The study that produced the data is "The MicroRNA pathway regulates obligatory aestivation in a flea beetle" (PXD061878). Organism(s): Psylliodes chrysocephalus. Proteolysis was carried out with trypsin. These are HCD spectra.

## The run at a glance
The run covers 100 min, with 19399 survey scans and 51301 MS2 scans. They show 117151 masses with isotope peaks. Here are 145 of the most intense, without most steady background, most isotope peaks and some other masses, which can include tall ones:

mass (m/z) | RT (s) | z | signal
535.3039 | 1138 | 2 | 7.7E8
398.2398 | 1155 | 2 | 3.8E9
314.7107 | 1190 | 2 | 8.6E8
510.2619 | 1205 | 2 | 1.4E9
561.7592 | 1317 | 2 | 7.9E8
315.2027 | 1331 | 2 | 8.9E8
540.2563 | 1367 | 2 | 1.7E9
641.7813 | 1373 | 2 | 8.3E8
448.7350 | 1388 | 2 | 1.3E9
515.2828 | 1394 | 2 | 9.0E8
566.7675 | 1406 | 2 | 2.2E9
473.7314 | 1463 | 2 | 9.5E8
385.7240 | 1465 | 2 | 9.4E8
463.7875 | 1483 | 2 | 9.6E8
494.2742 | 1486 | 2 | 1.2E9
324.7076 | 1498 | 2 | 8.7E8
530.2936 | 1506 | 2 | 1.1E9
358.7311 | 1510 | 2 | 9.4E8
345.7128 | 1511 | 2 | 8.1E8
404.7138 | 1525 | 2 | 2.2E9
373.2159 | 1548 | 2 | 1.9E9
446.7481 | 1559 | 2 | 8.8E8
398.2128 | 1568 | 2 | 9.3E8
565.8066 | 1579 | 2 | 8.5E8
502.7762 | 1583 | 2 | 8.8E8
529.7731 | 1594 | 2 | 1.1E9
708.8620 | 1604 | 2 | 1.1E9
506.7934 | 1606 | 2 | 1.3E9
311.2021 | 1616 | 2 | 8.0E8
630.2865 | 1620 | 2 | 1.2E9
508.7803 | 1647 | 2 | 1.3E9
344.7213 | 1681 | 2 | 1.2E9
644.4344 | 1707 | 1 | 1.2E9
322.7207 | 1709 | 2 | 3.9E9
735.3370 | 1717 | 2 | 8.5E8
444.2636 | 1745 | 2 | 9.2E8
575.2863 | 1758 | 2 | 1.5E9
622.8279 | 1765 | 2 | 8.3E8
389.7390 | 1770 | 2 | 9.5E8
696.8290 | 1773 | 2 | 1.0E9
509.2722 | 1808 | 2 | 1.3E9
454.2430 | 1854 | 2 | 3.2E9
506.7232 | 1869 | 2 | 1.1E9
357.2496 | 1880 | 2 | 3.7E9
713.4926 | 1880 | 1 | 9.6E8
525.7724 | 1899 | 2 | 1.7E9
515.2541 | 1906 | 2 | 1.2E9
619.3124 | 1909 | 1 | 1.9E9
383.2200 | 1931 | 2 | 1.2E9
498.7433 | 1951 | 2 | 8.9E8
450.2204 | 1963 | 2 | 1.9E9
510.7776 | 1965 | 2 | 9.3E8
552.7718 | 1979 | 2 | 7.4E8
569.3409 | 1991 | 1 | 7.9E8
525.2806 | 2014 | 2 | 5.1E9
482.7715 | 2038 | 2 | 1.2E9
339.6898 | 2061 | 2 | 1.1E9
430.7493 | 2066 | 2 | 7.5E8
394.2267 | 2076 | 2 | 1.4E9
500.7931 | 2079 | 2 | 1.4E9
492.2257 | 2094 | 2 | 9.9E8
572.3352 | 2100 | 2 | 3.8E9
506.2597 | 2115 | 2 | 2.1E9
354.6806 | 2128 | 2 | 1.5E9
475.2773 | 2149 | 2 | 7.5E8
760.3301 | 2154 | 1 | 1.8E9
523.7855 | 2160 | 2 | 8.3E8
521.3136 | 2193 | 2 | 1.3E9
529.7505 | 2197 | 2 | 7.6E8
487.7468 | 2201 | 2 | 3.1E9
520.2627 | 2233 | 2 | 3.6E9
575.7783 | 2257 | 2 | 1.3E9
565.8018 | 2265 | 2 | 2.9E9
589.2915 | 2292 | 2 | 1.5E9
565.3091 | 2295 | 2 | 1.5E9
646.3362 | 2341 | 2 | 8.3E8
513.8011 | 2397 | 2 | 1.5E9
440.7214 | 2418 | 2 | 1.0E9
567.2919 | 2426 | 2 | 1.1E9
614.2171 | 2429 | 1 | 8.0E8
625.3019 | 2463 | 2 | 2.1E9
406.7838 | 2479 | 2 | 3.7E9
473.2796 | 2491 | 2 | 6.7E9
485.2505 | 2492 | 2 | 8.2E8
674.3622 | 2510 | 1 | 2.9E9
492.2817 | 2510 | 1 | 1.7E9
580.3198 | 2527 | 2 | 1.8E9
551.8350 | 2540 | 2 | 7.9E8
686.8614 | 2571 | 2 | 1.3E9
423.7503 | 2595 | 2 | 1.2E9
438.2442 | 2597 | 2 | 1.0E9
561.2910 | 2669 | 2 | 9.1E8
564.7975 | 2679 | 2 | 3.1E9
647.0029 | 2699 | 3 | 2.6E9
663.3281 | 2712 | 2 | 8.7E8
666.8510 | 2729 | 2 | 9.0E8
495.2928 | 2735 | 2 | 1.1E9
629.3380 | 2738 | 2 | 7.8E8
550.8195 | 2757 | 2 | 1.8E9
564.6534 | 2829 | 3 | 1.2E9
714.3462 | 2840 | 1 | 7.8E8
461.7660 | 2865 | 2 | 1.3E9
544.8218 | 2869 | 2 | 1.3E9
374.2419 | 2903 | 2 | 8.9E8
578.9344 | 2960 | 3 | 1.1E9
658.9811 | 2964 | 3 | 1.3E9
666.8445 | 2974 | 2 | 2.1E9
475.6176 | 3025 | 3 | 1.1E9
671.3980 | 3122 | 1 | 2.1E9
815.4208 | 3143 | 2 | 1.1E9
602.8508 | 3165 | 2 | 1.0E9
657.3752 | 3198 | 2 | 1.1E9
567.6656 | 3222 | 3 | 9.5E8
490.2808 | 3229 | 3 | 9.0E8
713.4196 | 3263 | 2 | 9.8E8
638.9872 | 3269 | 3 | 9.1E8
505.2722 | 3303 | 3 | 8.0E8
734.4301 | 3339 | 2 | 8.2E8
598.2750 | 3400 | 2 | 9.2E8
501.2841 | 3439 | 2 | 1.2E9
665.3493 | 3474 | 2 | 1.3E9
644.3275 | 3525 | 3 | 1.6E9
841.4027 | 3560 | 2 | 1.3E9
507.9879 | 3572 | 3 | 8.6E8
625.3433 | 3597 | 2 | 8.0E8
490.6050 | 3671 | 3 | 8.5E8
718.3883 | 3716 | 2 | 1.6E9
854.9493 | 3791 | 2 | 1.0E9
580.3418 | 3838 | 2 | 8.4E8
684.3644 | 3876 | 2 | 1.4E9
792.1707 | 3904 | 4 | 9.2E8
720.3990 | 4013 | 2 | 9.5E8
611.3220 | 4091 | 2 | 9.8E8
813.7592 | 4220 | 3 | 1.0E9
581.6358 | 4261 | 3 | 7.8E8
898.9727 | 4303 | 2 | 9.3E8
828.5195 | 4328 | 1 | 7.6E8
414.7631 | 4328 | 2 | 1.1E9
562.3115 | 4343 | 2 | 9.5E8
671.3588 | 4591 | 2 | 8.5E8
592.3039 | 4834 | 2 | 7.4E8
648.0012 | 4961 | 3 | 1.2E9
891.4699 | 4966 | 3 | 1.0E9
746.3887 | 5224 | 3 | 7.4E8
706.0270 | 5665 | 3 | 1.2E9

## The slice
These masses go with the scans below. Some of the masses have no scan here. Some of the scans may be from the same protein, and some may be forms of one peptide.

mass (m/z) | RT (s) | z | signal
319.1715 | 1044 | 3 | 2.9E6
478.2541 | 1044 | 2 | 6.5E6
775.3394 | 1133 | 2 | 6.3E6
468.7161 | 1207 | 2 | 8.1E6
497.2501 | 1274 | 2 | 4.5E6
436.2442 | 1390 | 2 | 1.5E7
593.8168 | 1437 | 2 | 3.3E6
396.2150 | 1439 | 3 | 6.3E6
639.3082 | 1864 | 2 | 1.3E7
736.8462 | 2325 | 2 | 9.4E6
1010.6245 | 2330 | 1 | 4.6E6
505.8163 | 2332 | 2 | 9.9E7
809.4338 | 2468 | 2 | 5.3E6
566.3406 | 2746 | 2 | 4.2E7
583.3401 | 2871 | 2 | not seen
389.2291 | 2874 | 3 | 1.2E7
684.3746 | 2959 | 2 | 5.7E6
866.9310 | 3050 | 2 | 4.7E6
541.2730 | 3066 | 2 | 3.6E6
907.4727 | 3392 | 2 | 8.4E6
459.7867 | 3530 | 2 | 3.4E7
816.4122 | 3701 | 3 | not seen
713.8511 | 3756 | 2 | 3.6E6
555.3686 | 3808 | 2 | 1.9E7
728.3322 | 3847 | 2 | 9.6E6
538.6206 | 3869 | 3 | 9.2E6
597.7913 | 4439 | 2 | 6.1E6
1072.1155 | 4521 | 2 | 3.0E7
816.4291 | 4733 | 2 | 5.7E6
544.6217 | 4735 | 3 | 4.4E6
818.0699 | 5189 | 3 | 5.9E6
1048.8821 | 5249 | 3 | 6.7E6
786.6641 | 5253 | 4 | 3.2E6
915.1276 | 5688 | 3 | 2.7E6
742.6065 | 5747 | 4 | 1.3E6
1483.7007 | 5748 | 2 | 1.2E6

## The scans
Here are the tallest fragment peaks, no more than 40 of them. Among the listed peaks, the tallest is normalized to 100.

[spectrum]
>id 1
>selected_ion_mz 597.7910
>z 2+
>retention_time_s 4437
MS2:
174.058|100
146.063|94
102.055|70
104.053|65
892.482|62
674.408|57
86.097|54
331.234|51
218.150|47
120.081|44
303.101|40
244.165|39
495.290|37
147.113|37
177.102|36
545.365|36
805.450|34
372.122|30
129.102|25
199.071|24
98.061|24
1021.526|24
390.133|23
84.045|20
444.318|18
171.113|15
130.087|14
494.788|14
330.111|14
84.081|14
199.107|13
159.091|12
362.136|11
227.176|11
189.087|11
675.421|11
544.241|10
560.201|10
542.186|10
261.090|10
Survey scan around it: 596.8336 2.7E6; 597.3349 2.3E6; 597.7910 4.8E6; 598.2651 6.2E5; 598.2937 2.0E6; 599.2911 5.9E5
Candidates, best first:
1. [+42.0106]-MESMETILAK (confidence 99%)
Protein: Importin N-terminal domain-containing protein (PSYICH_LOCUS9995, A0A9P0GE21)
Identified fragments:
imm(E-H2O)	84.045
imm(K-NH3)	84.081
imm(L/I)	86.097
imm(E)	102.055
imm(M)	104.053
y1-H2O	129.102
y1-NH3	130.087
a1	146.063
y1	147.113
b1	174.058
y2	218.150
int(IL)	227.176
int(ME)	261.090
b2	303.101
y3	331.234
a3	362.136
b3-H2O	372.122
b3	390.133
y4	444.318
y5	545.365
y6	674.408
y7	805.450
y8	892.482
y9	1021.526

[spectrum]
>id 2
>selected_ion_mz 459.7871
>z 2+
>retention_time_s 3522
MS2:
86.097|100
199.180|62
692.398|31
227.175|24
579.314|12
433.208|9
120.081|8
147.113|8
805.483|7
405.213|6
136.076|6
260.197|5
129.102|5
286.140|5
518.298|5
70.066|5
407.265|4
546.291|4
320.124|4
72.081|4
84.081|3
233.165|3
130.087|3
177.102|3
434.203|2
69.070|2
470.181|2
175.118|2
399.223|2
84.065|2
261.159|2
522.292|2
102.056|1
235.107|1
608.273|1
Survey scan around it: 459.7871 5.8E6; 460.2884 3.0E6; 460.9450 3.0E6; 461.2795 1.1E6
Candidates, best first:
1. ILLGDFIK (confidence 99%)
Protein: Importin N-terminal domain-containing protein (PSYICH_LOCUS9995, A0A9P0GE21)
Identified fragments:
imm(K-NH3)	84.081
imm(L/I)	86.097
imm(F)	120.081
y1-H2O	129.102
y1-NH3	130.087
y1	147.113
a2	199.180
b2	227.175
int(FI-CO)	233.165
y2	260.197
int(FI)	261.159
int(LGD)	286.140
int(GDF)	320.124
int(LLGD)	399.223
y3	407.265
int(LGDF)	433.208
y4	522.292
y5	579.314
y6	692.398
y7	805.483

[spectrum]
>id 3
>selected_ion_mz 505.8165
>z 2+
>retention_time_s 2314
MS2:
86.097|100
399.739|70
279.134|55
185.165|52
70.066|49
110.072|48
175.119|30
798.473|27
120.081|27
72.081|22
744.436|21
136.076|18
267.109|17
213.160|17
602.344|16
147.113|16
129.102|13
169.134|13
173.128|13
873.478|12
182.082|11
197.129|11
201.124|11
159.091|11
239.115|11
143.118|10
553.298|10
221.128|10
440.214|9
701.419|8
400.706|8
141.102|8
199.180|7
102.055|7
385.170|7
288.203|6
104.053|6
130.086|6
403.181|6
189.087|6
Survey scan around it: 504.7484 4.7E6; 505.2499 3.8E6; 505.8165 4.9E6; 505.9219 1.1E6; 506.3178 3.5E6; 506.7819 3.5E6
Candidates, best first:
1. IVPVDQLVK (confidence 98%)
Protein: Galactokinase (PSYICH_LOCUS10399, A0A9P0GC15)
Identified fragments:
imm(P)	70.066
imm(V)	72.081
imm(L/I)	86.097
y1-H2O	129.102
y1-NH3	130.086
y1	147.113
int(VP-CO)	169.134
a2	185.165
int(VP)	197.129
b2	213.160
y7^2	399.739
int(PVDQ)	440.214
int(PVDQL)	553.298
y6	701.419
y7	798.473

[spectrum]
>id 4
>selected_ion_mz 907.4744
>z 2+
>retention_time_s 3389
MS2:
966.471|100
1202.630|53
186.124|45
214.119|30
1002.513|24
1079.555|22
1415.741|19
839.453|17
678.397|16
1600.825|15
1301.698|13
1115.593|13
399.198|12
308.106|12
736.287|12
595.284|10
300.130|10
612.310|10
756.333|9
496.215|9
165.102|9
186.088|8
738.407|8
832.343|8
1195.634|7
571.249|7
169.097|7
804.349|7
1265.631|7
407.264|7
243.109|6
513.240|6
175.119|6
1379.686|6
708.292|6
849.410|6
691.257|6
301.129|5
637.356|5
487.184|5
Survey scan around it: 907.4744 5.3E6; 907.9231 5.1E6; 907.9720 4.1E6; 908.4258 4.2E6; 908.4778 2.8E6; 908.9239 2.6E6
Candidates, best first:
1. NVGQNVSLYTTTEFLK (confidence 99%)
Protein: Galactokinase (PSYICH_LOCUS10399, A0A9P0GC15)
Identified fragments:
int(GQ)	186.088
a2	186.124
b2	214.119
int(QN)	243.109
int(GQN)	300.130
b4	399.198
y3	407.264
b5-NH3	496.215
b5	513.240
b6-NH3	595.284
b6	612.310
y5	637.356
y6	738.407
y7	839.453
y8	1002.513
y9	1115.593
y10	1202.630
y11	1301.698
y12	1415.741
y14	1600.825

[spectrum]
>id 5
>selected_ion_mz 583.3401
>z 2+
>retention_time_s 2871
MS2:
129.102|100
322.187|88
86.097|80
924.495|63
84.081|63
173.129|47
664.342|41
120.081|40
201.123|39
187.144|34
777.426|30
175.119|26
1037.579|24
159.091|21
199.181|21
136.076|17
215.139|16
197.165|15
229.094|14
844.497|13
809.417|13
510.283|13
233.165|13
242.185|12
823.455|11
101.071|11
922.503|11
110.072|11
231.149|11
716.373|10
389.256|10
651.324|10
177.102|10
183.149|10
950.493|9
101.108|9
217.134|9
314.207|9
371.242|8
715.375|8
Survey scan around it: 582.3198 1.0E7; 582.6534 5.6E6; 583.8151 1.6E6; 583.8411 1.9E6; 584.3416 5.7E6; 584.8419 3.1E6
Candidates, best first:
1. KLFIGGLDFR (confidence 99%)
Protein: RRM domain-containing protein (PSYICH_LOCUS10035, A0A9P0D0J8)
Identified fragments:
imm(K-NH3)	84.081
imm(L/I)	86.097
a1	101.108
imm(F)	120.081
y1	175.119
b2	242.185
y2	322.187
b3-H2O	371.242
b3	389.256
y9-H2O^2	510.283
y6	664.342
y7	777.426
b8	844.497
y8	924.495
y9	1037.579

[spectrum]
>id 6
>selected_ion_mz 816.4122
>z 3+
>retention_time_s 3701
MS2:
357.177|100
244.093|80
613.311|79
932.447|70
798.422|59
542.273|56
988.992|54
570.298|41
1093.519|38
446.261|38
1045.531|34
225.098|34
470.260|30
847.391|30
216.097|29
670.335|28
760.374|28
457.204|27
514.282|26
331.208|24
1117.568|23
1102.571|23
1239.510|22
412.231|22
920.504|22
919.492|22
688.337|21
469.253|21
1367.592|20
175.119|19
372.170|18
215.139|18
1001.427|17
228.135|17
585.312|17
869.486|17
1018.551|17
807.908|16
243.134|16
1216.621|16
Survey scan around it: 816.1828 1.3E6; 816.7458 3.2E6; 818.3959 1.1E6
Candidates, best first:
1. SHFEQWGEIVDVVVMKDPTTK isolated at M+2 (confidence 85%)
Protein: RRM domain-containing protein (PSYICH_LOCUS10035, A0A9P0D0J8)
Identified fragments:
b2	225.098
b3	372.170
y4	446.261
y8	919.492
b8	1001.427
y9	1018.551
y19-NH3^2	1102.571

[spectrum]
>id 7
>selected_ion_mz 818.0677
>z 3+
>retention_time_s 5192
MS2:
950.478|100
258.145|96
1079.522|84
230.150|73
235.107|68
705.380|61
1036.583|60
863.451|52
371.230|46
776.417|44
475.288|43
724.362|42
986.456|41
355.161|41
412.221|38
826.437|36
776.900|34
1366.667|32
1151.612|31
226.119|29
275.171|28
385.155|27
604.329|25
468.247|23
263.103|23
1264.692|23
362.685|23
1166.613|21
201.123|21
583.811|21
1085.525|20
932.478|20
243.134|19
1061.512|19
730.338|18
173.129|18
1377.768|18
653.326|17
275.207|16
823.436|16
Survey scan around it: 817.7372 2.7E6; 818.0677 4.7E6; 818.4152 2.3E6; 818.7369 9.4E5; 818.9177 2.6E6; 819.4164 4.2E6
Candidates, best first:
1. DFPQELANAVSSLESSATESIQK isolated at M+1 (confidence 99%)
Protein: Importin N-terminal domain-containing protein (PSYICH_LOCUS9995, A0A9P0GE21)
Identified fragments:
int(SL-CO)	173.129
int(SL)	201.123
int(PQ)	226.119
a2	235.107
int(EL)	243.134
y2-NH3	258.145
b2	263.103
y2	275.171
int(PQE)	355.161
y3-NH3	371.230
int(PQEL)	468.247
y4	475.288
y5	604.329
int(PQELAN)	653.326
y6	705.380
y14-H2O^2	724.362
b6	730.338
y7	776.417
y8	863.451
y9	950.478
b9	986.456
y10-H2O	1061.512
y10	1079.522
b10	1085.525
y13	1366.667

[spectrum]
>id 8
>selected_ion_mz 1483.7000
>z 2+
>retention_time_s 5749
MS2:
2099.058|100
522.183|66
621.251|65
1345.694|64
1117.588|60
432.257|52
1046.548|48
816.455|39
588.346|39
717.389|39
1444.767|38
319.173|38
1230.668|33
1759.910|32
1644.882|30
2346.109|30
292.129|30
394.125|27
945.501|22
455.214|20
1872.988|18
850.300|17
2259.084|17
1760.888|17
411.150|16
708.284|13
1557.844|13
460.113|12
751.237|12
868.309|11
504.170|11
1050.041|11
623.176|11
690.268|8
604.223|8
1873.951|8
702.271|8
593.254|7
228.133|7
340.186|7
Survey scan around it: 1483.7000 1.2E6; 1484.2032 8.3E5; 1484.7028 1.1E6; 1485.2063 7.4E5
Candidates, best first:
1. DDYQVSC[+57.0215]PELDSLVDLATEVEGVLGSR (confidence 99%)
Protein: Galactokinase (PSYICH_LOCUS10399, A0A9P0GC15)
Identified fragments:
int(QV)	228.133
int(YQ)	292.129
y3	319.173
int(PEL)	340.186
b3	394.125
y4	432.257
int(PELD)	455.214
b4-H2O	504.170
b4	522.183
y6	588.346
a5	593.254
b5-NH3	604.223
b5	621.251
b6-H2O	690.268
b6	708.284
y7	717.389
y8	816.455
b7-H2O	850.300
b7	868.309
y9	945.501
y10	1046.548
y20^2	1050.041
y11	1117.588
y12	1230.668
y13	1345.694
y14	1444.767
y15	1557.844
y16	1644.882
y17	1759.910
y18	1872.988

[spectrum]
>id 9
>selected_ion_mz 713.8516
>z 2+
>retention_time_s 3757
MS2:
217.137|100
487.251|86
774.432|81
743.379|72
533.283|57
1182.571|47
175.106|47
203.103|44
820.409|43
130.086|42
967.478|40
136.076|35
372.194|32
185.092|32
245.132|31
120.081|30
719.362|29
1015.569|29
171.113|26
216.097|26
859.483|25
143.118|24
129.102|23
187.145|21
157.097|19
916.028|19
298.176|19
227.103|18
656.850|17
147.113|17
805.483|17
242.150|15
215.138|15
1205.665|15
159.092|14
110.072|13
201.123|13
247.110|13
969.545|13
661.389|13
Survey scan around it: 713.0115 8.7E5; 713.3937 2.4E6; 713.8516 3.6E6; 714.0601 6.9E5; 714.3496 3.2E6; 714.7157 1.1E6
Candidates, best first:
1. MISQFTWPNFR (confidence 99%)
Protein: Myosin motor domain-containing protein (PSYICH_LOCUS5117, A0A9P0G6Y3)
Identified fragments:
imm(F)	120.081
imm(W)	159.092
a2	217.137
b2	245.132
y4	533.283
y5	719.362
y6	820.409
y7	967.478
y9	1182.571

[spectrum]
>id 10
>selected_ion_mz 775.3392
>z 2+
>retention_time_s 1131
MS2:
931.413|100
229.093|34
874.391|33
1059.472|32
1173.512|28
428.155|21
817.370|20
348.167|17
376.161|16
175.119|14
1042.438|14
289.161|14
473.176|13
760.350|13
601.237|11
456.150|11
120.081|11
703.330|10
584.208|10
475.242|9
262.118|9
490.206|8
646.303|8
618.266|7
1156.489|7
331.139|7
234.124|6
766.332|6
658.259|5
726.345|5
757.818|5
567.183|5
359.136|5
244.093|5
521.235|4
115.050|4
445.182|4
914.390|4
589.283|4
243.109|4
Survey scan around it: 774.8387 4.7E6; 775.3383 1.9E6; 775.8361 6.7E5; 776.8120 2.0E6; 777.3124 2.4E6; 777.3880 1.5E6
Candidates, best first:
1. GGNFNQGGGGGGNWNR isolated at M+1 (confidence 99%)
Protein: RRM domain-containing protein (PSYICH_LOCUS10035, A0A9P0D0J8)
Identified fragments:
b2	115.050
imm(F)	120.081
y1	175.119
b3	229.093
int(NF-CO)	234.124
int(NQ)	243.109
int(NF)	262.118
y2	289.161
a4	348.167
b4-NH3	359.136
b4	376.161
b5-NH3	473.176
y3	475.242
b5	490.206
y4	589.283
b6-NH3	601.237
b6	618.266
y5	646.303
b7-NH3	658.259
y6	703.330
y7	760.350
prec-NH3^2	766.332
y8	817.370
y9	874.391
y10-NH3	914.390
y10	931.413
y11-NH3	1042.438
y11	1059.472
y12-NH3	1156.489
y12	1173.512

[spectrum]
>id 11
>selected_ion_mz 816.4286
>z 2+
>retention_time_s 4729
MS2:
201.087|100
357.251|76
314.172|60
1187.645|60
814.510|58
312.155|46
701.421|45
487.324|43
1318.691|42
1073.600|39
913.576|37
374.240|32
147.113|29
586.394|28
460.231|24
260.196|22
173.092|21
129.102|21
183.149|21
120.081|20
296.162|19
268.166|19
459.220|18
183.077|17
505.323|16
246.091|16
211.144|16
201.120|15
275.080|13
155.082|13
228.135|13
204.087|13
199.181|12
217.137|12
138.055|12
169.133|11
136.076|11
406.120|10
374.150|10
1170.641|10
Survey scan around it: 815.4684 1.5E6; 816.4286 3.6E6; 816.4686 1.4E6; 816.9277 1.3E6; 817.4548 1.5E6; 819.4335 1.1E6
Candidates, best first:
1. EAIMNC[+57.0215]VIDVLNLK (confidence 99%)
Protein: Importin N-terminal domain-containing protein (PSYICH_LOCUS9995, A0A9P0GE21)
Identified fragments:
y1-H2O	129.102
y1	147.113
a2	173.092
b2-H2O	183.077
b2	201.087
int(LN)	228.135
int(MN)	246.091
y2	260.196
int(NC[+57.0215])	275.080
b3-H2O	296.162
b3	314.172
int(NC[+57.0215]V)	374.150
y3	374.240
int(MNC[+57.0215])	406.120
y4	487.324
y5	586.394
y6	701.421
y7	814.510
y8	913.576
y9	1073.600
y10	1187.645
y11	1318.691

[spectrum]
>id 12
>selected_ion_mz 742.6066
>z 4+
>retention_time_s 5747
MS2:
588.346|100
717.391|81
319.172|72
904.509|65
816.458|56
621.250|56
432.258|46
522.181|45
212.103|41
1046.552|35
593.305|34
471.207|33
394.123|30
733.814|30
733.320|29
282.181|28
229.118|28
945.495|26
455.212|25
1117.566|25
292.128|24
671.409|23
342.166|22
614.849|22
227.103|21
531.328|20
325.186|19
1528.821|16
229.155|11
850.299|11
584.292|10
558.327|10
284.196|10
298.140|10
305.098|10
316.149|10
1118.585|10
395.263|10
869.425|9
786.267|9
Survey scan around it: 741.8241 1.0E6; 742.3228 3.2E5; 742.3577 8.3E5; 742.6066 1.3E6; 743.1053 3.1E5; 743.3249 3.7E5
Candidates, best first:
1. DDYQVSC[+57.0215]PELDSLVDLATEVEGVLGSR isolated at M+1 (confidence 90%)
Protein: Galactokinase (PSYICH_LOCUS10399, A0A9P0GC15)
Identified fragments:
int(PE)	227.103
int(LD)	229.118
int(YQ)	292.128
int(LDS-H2O)	298.140
int(LDS)	316.149
y3	319.172
b3	394.123
y4	432.258
int(PELD)	455.212
b4	522.181
y5	531.328
y6	588.346
b5	621.250
y7	717.391
y8	816.458
b7-H2O	850.299
y9	945.495
y10	1046.552
y11	1117.566

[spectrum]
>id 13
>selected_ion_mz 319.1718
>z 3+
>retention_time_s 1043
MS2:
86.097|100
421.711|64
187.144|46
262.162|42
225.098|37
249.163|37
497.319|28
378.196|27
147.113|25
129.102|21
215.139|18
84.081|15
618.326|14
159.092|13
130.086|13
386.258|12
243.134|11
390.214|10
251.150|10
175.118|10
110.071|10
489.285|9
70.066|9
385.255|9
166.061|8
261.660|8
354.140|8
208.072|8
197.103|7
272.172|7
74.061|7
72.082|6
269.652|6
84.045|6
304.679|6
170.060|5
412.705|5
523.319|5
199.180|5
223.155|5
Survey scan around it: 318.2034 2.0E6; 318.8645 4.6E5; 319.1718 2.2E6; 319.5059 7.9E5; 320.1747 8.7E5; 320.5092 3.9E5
Candidates, best first:
1. LSHEVGWK (confidence 99%)
Protein: Large ribosomal subunit protein uL13 (PSYICH_LOCUS9461, A0A9P0GGL5)
Identified fragments:
imm(V)	72.082
y1^2	74.061
imm(E-H2O)	84.045
imm(K-NH3)	84.081
imm(L/I)	86.097
imm(H)	110.071
y1-H2O	129.102
y1-NH3	130.086
y1	147.113
imm(W)	159.092
int(SH-CO)	197.103
int(SH)	225.098
int(SHE)	354.140
y6^2	378.196
y3	390.214
y7-H2O^2	412.705
y7^2	421.711
y4	489.285
y5	618.326

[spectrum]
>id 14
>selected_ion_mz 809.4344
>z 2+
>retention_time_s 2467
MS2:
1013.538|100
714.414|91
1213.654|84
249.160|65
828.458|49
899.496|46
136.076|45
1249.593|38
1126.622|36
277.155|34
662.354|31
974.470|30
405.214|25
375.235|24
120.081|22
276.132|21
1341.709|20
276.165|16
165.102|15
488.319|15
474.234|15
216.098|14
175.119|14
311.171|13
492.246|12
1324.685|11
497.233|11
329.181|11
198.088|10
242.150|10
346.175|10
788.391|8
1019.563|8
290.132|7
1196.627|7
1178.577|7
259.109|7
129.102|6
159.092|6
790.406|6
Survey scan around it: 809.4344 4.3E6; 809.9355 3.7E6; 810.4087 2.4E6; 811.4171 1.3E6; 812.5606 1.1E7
Candidates, best first:
1. YLQSLNANPEIVTR (confidence 99%)
Protein: Galactokinase (PSYICH_LOCUS10399, A0A9P0GC15)
Identified fragments:
imm(Y)	136.076
y1	175.119
int(QS-H2O)	198.088
int(QS)	216.098
int(LQ)	242.150
a2	249.160
y2	276.165
b2	277.155
int(LQS-H2O)	311.171
int(LQS)	329.181
y3	375.235
b3	405.214
b4-H2O	474.234
y4	488.319
b4	492.246
y12-H2O^2	662.354
y6	714.414
b7	790.406
y7	828.458
y8	899.496
y9	1013.538
y10	1126.622
y11-NH3	1196.627
y11	1213.654
b12-H2O	1324.685
y12	1341.709

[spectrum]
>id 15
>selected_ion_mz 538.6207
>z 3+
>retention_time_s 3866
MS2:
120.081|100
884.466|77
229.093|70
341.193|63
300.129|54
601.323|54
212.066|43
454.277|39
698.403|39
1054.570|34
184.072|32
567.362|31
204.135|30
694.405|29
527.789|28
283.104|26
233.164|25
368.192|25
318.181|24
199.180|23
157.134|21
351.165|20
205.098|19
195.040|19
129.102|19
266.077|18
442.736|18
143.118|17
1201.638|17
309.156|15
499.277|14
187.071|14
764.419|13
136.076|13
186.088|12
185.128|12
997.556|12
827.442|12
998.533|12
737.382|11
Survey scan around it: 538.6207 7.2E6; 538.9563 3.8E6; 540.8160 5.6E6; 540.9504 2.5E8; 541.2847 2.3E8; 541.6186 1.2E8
Candidates, best first:
1. NNAIFGLGEMILHGK (confidence 99%)
Protein: Importin N-terminal domain-containing protein (PSYICH_LOCUS9995, A0A9P0GE21)
Identified fragments:
imm(F)	120.081
y1-H2O	129.102
int(AI-CO)	157.134
int(AI)	185.128
int(NA)	186.088
int(GE)	187.071
y2	204.135
int(FG)	205.098
b2-NH3	212.066
b2	229.093
b3-NH3	283.104
b3	300.129
int(IFG)	318.181
y3	341.193
y8^2	442.736
y4	454.277
y9^2	499.277
y10^2	527.789
y5	567.362
y11^2	601.323
y6	698.403
y7	827.442
y8	884.466
y9	997.556
y10	1054.570
y11	1201.638

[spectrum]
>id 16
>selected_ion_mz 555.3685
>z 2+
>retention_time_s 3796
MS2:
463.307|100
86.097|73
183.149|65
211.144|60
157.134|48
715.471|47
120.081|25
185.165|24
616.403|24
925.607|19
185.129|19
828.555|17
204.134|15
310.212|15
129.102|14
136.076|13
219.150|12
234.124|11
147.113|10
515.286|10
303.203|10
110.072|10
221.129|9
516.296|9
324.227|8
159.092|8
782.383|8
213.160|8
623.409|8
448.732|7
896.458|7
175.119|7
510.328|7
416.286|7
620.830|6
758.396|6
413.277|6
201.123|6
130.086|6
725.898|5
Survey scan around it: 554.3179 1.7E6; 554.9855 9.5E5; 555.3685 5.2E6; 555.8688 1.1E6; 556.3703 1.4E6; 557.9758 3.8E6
Candidates, best first:
1. ALPLVTVIVGK (confidence 99%)
Protein: Galactokinase (PSYICH_LOCUS10399, A0A9P0GC15)
Identified fragments:
imm(L/I)	86.097
y1-H2O	129.102
y1-NH3	130.086
y1	147.113
a2	157.134
int(LP-CO)	183.149
b2	185.129
int(LV-CO)	185.165
int(VT)	201.123
y2	204.134
int(LP)	211.144
int(LV)	213.160
y3	303.203
int(PLV)	310.212
int(LPL)	324.227
int(LVTV)	413.277
y4	416.286
y9^2	463.307
int(PLVTV)	510.328
y6	616.403
int(PLVTVI)	623.409
y7	715.471
y8	828.555
y9	925.607

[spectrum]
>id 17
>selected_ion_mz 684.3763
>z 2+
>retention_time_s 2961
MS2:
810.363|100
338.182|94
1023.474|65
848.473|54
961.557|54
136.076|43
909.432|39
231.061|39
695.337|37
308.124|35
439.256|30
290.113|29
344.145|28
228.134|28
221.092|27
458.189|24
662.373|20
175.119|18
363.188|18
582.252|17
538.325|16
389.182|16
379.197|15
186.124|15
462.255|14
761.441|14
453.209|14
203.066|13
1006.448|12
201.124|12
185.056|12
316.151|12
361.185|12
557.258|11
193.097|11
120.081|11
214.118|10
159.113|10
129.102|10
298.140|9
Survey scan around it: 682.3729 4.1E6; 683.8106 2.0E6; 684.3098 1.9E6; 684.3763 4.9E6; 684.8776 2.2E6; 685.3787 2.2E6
Candidates, best first:
1. YGSVLSVSIVTDK (confidence 99%)
Protein: RRM domain-containing protein (PSYICH_LOCUS10035, A0A9P0D0J8)
Identified fragments:
y1-H2O	129.102
imm(Y)	136.076
a2	193.097
b2	221.092
b3-H2O	290.113
int(VTD-H2O)	298.140
b3	308.124
int(VTD)	316.151
y3	363.188
b4-H2O	389.182
y4	462.255
y6	662.373
y7	761.441
y8	848.473
y9	961.557
Probably mixed in: DDINVDLEDYR (2+), giving y1 175.119, b2 231.061, y2 338.182, b3 344.145, y3 453.209, b4 458.189, b5 557.258, y4 582.252, y5 695.337, y6 810.363, y7 909.432, y8 1023.474

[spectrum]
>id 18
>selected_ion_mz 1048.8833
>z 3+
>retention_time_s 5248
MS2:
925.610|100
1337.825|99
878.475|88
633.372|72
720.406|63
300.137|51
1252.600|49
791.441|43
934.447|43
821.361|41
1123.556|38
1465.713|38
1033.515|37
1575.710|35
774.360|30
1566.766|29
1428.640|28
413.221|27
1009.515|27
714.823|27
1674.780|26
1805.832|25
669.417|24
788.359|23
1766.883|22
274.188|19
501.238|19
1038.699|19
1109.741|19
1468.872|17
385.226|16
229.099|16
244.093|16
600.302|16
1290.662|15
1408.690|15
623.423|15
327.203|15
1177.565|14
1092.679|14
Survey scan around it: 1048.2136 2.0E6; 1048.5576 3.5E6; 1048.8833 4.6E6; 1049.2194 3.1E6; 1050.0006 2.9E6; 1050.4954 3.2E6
Candidates, best first:
1. VNLIGEHTDYNDGFVMPMALPLVTVIVGK isolated at M+2 (confidence 90%)
Protein: Galactokinase (PSYICH_LOCUS10399, A0A9P0GC15)
Identified fragments:
int(PMA)	300.137
b3	327.203
int(PMAL)	413.221
y13^2	669.417
b13^2	714.823
b14^2	788.359
y9	925.610
y10	1038.699
y11	1109.741
y13	1337.825
b13	1428.640
y14	1468.872
b14	1575.710
b15	1674.780
b16	1805.832

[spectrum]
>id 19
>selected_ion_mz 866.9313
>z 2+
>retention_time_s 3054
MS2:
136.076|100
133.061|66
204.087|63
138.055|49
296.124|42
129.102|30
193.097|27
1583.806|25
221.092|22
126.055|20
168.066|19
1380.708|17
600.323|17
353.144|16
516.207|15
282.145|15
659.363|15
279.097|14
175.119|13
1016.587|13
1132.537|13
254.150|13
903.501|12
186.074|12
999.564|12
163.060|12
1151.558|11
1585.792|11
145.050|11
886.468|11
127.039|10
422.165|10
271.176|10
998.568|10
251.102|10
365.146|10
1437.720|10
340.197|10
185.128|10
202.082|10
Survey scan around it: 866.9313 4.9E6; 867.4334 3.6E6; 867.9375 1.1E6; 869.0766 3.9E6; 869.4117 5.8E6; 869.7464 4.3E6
Candidates, best first:
1. QTKPFTSLINSYGYN (confidence 90%)
Protein: Large ribosomal subunit protein uL13 (PSYICH_LOCUS9461, A0A9P0GGL5)
Identified fragments:
y1	133.061
imm(Y)	136.076
int(YG-CO)	193.097
int(NS)	202.082
int(YG)	221.092
int(SY)	251.102
y2-NH3	279.097
y2	296.124
b3-H2O	340.197
y3	353.144
int(NSY)	365.146
int(NSYG)	422.165
y4	516.207
b11-H2O^2	600.323
b8-NH3	886.468
b8	903.501
b9-H2O	998.568
b9-NH3	999.564
b9	1016.587
b12	1380.708
b13	1437.720
b14-NH3	1583.806

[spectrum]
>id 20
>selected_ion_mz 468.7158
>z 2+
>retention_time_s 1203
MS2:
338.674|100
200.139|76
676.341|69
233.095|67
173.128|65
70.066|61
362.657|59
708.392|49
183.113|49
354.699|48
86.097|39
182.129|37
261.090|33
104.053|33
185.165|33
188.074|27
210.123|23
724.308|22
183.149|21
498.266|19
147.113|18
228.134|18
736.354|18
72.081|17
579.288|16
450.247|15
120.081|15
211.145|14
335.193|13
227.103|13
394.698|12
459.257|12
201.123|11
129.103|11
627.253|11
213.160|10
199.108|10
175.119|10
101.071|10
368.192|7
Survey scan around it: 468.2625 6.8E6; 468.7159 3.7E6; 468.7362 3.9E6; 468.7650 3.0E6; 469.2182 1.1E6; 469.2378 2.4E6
Candidates, best first:
1. MEPEQFR (confidence 95%)
Protein: RRM domain-containing protein (PSYICH_LOCUS10035, A0A9P0D0J8)
Identified fragments:
imm(P)	70.066
imm(Q)	101.071
imm(M)	104.053
imm(F)	120.081
y1	175.119
a2	233.095
b2	261.090
y5^2	338.674
y3	450.247
y4	579.288
y5	676.341

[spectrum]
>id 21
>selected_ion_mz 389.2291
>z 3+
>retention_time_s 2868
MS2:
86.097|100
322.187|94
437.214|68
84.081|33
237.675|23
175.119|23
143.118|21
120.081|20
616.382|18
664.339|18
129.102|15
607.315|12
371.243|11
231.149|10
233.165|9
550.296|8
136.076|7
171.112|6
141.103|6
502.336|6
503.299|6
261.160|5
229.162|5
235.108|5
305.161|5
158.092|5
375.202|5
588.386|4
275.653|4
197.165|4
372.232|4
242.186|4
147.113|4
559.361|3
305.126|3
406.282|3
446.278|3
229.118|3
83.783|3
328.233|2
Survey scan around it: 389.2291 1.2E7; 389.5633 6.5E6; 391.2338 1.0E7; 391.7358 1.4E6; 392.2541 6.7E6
The same neutral mass as scan 5, in a different charge state and at about the same time. Shared peaks include scan 5's b2, y1, y2 and y6.
Candidates, best first:
1. KLFIGGLDFR (confidence 99%)
Protein: RRM domain-containing protein (PSYICH_LOCUS10035, A0A9P0D0J8)
Identified fragments:
imm(K-NH3)	84.081
imm(L/I)	86.097
imm(F)	120.081
int(IG-CO)	143.118
y1-NH3	158.092
int(IG)	171.112
y1	175.119
int(LD)	229.118
int(LF-CO)	233.165
b2	242.186
int(LF)	261.160
y4^2	275.653
y2-NH3	305.161
y2	322.187
b3-H2O	371.243
b3-NH3	372.232
int(FIGG)	375.202
y3	437.214
b4	502.336
y4	550.296
b5	559.361
a6	588.386
y5	607.315
b6	616.382
y6	664.339

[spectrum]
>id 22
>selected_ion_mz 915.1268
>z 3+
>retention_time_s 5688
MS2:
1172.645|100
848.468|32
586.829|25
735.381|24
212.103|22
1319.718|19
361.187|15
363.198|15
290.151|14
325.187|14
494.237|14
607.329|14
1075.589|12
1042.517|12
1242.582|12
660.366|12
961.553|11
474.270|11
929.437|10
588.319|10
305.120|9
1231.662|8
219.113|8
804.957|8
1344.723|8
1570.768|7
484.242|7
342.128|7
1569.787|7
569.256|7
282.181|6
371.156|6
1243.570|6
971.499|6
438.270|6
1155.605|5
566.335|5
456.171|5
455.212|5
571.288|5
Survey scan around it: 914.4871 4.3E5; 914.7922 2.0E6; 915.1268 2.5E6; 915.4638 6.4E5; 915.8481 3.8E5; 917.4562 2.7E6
Candidates, best first:
1. FAAAINPEDLMSYFPNILQLMSTR isolated at M+1 (confidence 99%)
Protein: Importin N-terminal domain-containing protein (PSYICH_LOCUS9995, A0A9P0GE21)
Identified fragments:
int(NP)	212.103
b2	219.113
b3	290.151
int(INP)	325.187
int(PED)	342.128
b4	361.187
y3	363.198
int(PNIL)	438.270
int(PEDL)	455.212
int(NPED)	456.171
b5	474.270
y4	494.237
b6-NH3	571.288
y10^2	586.829
b6	588.319
y5	607.329
y11^2	660.366
y6	735.381
y7	848.468
b9	929.437
y8	961.553
b10	1042.517
y9	1075.589
y10-NH3	1155.605
y10	1172.645
b12-H2O	1242.582
b12-NH3	1243.570
y11	1319.718
y13	1569.787

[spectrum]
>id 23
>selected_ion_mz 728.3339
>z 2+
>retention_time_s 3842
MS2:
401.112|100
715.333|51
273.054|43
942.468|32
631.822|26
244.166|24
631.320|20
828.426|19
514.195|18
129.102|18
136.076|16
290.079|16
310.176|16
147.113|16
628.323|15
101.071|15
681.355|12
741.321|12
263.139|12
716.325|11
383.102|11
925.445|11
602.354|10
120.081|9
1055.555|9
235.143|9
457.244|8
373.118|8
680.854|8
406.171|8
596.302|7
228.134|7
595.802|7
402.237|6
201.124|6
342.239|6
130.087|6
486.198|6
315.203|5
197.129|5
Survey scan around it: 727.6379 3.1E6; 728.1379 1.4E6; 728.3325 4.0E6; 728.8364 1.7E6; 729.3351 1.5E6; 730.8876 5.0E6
Candidates, best first:
1. C[+39.9949]EQLNISGNFYK (confidence 75%)
Protein: Large ribosomal subunit protein uL13 (PSYICH_LOCUS9461, A0A9P0GGL5), if the peptide is right
Identified fragments:
imm(Q)	101.071
imm(F)	120.081
y1-H2O	129.102
y1-NH3	130.087
imm(Y)	136.076
y1	147.113
int(IS)	201.124
int(LN)	228.134
b2	273.054
y2	310.176
a3	373.118
b3-H2O	383.102
b3	401.112
int(SGNF)	406.171
y3	457.244
a4	486.198
b4	514.195
b6	741.321
y7	828.426
y8-NH3	925.445
y8	942.468
y9	1055.555

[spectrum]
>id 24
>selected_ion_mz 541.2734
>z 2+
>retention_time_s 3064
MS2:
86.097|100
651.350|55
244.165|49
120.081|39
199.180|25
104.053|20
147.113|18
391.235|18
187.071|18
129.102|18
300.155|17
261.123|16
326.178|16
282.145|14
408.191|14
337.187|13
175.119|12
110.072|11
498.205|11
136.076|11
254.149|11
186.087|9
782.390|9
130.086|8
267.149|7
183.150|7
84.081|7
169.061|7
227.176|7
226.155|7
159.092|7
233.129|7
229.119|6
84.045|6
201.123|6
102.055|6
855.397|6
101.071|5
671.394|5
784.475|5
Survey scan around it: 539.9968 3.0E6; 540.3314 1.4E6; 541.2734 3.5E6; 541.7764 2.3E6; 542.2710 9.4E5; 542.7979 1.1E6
Candidates, best first:
1. EGLMPYFPK (confidence 99%)
Protein: Importin N-terminal domain-containing protein (PSYICH_LOCUS9995, A0A9P0GE21)
Identified fragments:
imm(E-H2O)	84.045
imm(K-NH3)	84.081
imm(L/I)	86.097
a1	102.055
imm(M)	104.053
imm(F)	120.081
y1-H2O	129.102
y1-NH3	130.086
imm(Y)	136.076
y1	147.113
b2-H2O	169.061
b2	187.071
y2-H2O	226.155
int(PY-CO)	233.129
y2	244.165
int(PY)	261.123
b3-H2O	282.145
b3	300.155
y5^2	326.178
y3	391.235
int(PYF)	408.191
y5	651.350
y6	782.390

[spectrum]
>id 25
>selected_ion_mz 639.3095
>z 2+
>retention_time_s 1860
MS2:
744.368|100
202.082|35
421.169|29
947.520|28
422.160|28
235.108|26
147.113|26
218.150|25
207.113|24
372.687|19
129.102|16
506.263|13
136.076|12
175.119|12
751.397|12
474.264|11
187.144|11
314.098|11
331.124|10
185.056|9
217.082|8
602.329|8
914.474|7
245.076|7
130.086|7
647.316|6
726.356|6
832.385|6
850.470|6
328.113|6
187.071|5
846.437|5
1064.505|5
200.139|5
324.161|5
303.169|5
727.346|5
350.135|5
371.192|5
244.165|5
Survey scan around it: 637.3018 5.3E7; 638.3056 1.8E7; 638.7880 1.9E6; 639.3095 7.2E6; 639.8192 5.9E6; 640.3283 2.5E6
Candidates, best first:
1. AYEGIPPPYDR (confidence 99%)
Protein: Large ribosomal subunit protein uL13 (PSYICH_LOCUS9461, A0A9P0GGL5)
Identified fragments:
imm(Y)	136.076
y1	175.119
int(EG)	187.071
a2	207.113
b2	235.108
y5^2	324.161
int(YEG)	350.135
y6^2	372.687
b4	421.169
y5	647.316
y6-H2O	726.356
y6-NH3	727.346
y6	744.368
y8	914.474

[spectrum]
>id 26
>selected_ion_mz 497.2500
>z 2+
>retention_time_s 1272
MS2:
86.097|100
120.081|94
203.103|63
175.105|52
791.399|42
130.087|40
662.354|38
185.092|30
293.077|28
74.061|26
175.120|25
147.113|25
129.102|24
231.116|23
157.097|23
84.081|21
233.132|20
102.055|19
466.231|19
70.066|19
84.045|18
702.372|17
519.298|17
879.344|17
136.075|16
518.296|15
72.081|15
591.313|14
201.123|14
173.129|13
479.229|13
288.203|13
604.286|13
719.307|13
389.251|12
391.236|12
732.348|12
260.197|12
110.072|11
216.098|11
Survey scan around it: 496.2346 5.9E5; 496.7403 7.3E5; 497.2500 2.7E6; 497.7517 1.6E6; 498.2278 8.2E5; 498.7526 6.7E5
Candidates, best first:
1. TTEAAEMLK (confidence 99%)
Protein: Galactokinase (PSYICH_LOCUS10399, A0A9P0GC15)
Identified fragments:
a1	74.061
imm(E-H2O)	84.045
imm(K-NH3)	84.081
imm(L/I)	86.097
imm(E)	102.055
y1-H2O	129.102
y1-NH3	130.087
y1	147.113
a2	175.105
b2-H2O	185.092
b2	203.103
y2	260.197
y3	391.236
y5	591.313
y6	662.354
y7	791.399

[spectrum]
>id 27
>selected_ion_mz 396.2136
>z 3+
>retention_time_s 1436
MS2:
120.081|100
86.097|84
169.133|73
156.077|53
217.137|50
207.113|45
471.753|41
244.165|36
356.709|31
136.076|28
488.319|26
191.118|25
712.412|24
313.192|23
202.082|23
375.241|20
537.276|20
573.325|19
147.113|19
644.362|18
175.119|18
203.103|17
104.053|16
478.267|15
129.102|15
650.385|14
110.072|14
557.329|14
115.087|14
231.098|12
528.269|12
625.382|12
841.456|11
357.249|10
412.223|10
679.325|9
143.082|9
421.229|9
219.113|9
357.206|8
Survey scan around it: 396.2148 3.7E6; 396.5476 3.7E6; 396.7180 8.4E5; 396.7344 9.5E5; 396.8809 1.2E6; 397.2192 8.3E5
Candidates, best first:
1. LMTESHISLR (confidence 99%)
Protein: Galactokinase (PSYICH_LOCUS10399, A0A9P0GC15)
Identified fragments:
imm(L/I)	86.097
imm(M)	104.053
imm(H)	110.072
y1	175.119
int(TE-CO)	203.103
a2	217.137
int(TE)	231.098
y5^2	313.192
y6^2	356.709
y3	375.241
y7-H2O^2	412.223
y7^2	421.229
y8^2	471.753
y4	488.319
y9-H2O^2	528.269
y9^2	537.276
y5	625.382
y6	712.412
y7	841.456

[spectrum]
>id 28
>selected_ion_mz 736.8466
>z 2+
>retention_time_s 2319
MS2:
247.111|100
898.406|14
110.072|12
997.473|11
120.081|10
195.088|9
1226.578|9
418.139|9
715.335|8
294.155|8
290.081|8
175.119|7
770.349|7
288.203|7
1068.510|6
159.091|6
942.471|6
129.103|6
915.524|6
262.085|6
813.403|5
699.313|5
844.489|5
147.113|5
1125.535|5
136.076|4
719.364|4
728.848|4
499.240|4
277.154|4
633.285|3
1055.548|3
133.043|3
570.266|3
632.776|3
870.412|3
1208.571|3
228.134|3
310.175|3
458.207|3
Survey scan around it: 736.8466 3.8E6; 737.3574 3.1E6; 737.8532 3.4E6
Candidates, best first:
1. C[+57.0215]EQLNISGNFYK (confidence 99%)
Protein: Large ribosomal subunit protein uL13 (PSYICH_LOCUS9461, A0A9P0GGL5)
Identified fragments:
imm(F)	120.081
y1-H2O	129.103
a1	133.043
imm(Y)	136.076
y1	147.113
a2	262.085
b2	290.081
y2	310.175
b3	418.139
y6	715.335
y8	942.471
y9	1055.548

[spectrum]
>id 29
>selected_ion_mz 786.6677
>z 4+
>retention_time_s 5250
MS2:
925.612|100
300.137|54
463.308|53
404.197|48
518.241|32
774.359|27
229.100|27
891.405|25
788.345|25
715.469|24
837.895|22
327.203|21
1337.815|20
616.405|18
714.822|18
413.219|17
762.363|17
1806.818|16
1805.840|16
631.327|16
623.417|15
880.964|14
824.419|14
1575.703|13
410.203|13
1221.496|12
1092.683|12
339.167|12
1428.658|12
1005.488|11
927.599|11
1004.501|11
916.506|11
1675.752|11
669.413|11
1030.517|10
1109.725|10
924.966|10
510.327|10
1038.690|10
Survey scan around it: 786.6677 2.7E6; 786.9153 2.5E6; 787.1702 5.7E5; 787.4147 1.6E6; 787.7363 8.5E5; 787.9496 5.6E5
Candidates, best first:
1. VNLIGEHTDYNDGFVMPMALPLVTVIVGK isolated at M+1 (confidence 90%)
Protein: Galactokinase (PSYICH_LOCUS10399, A0A9P0GC15)
Identified fragments:
int(MP)	229.100
int(PMA)	300.137
b3	327.203
int(PMAL)	413.219
y9^2	463.308
int(PLVTV)	510.327
y6	616.405
y13^2	669.413
b13^2	714.822
y7	715.469
b14^2	788.345
b15^2	837.895
y9	925.612
y10	1038.690
y11-NH3	1092.683
y11	1109.725
y13	1337.815
b13	1428.658
b14	1575.703
b16	1805.840

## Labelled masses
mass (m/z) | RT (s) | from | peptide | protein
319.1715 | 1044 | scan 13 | LSHEVGWK | Large ribosomal subunit protein uL13 (A0A9P0GGL5)
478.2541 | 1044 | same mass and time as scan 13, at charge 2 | LSHEVGWK | Large ribosomal subunit protein uL13 (A0A9P0GGL5)
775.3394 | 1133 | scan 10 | GGNFNQGGGGGGNWNR isolated at M+1 | RRM domain-containing protein (A0A9P0D0J8)
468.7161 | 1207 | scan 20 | MEPEQFR | RRM domain-containing protein (A0A9P0D0J8)
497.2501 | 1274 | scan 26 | TTEAAEMLK | Galactokinase (A0A9P0GC15)
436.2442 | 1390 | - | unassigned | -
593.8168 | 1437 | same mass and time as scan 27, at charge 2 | LMTESHISLR | Galactokinase (A0A9P0GC15)
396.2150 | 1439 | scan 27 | LMTESHISLR | Galactokinase (A0A9P0GC15)
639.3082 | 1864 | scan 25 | AYEGIPPPYDR | Large ribosomal subunit protein uL13 (A0A9P0GGL5)
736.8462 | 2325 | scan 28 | C[+57.0215]EQLNISGNFYK | Large ribosomal subunit protein uL13 (A0A9P0GGL5)
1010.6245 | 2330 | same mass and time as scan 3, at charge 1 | IVPVDQLVK | Galactokinase (A0A9P0GC15)
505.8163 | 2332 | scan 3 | IVPVDQLVK | Galactokinase (A0A9P0GC15)
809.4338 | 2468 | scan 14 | YLQSLNANPEIVTR | Galactokinase (A0A9P0GC15)
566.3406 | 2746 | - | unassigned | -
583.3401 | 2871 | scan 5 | KLFIGGLDFR | RRM domain-containing protein (A0A9P0D0J8)
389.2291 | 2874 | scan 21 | KLFIGGLDFR | RRM domain-containing protein (A0A9P0D0J8)
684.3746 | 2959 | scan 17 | YGSVLSVSIVTDK | RRM domain-containing protein (A0A9P0D0J8)
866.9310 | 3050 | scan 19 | QTKPFTSLINSYGYN | Large ribosomal subunit protein uL13 (A0A9P0GGL5)
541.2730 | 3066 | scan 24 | EGLMPYFPK | Importin N-terminal domain-containing protein (A0A9P0GE21)
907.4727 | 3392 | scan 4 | NVGQNVSLYTTTEFLK | Galactokinase (A0A9P0GC15)
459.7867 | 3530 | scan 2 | ILLGDFIK | Importin N-terminal domain-containing protein (A0A9P0GE21)
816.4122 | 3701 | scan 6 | SHFEQWGEIVDVVVMKDPTTK isolated at M+2 | RRM domain-containing protein (A0A9P0D0J8)
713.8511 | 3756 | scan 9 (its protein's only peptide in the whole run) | MISQFTWPNFR | Myosin motor domain-containing protein (A0A9P0G6Y3) (rests on one peptide)
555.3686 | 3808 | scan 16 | ALPLVTVIVGK | Galactokinase (A0A9P0GC15)
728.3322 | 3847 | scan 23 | C[+39.9949]EQLNISGNFYK (uncertain) | Large ribosomal subunit protein uL13 (A0A9P0GGL5), if the peptide is right
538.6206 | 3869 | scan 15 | NNAIFGLGEMILHGK | Importin N-terminal domain-containing protein (A0A9P0GE21)
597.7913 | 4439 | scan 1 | [+42.0106]-MESMETILAK | Importin N-terminal domain-containing protein (A0A9P0GE21)
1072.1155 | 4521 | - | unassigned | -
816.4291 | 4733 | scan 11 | EAIMNC[+57.0215]VIDVLNLK | Importin N-terminal domain-containing protein (A0A9P0GE21)
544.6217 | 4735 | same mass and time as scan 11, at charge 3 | EAIMNC[+57.0215]VIDVLNLK | Importin N-terminal domain-containing protein (A0A9P0GE21)
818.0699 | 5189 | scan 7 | DFPQELANAVSSLESSATESIQK isolated at M+1 | Importin N-terminal domain-containing protein (A0A9P0GE21)
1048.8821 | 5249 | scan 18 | VNLIGEHTDYNDGFVMPMALPLVTVIVGK isolated at M+2 | Galactokinase (A0A9P0GC15)
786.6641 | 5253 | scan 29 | VNLIGEHTDYNDGFVMPMALPLVTVIVGK isolated at M+1 | Galactokinase (A0A9P0GC15)
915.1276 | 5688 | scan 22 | FAAAINPEDLMSYFPNILQLMSTR isolated at M+1 | Importin N-terminal domain-containing protein (A0A9P0GE21)
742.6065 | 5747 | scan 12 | DDYQVSC[+57.0215]PELDSLVDLATEVEGVLGSR isolated at M+1 | Galactokinase (A0A9P0GC15)
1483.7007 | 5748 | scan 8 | DDYQVSC[+57.0215]PELDSLVDLATEVEGVLGSR | Galactokinase (A0A9P0GC15)

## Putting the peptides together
- Scans 1, 2, 7, 11, 15, 22 and 24: 7 peptides of Importin N-terminal domain-containing protein (PSYICH_LOCUS9995, A0A9P0GE21). These scans cover residues 1-10, 517-525, 799-812, 850-873, 925-939, 1051-1058 and 1063-1085 of its 1089 residues.
- Scans 3, 4, 8, 12, 14, 16, 18, 26, 27 and 29: 8 peptides of Galactokinase (PSYICH_LOCUS10399, A0A9P0GC15). These scans cover residues 5-13, 37-65, 67-82, 270-283, 294-302 and 312-348 of its 397 residues.
- Scans 5, 6, 10, 17, 20 and 21: 5 peptides of RRM domain-containing protein (PSYICH_LOCUS10035, A0A9P0D0J8). These scans cover residues 16-32, 40-60, 136-148 and 220-235 of its 355 residues.
- Scans 13, 19, 25 and 28: 4 peptides of Large ribosomal subunit protein uL13 (PSYICH_LOCUS9461, A0A9P0GGL5). These scans cover residues 40-51, 106-116, 143-150 and 190-204 of its 204 residues. Scan 23 may belong here too.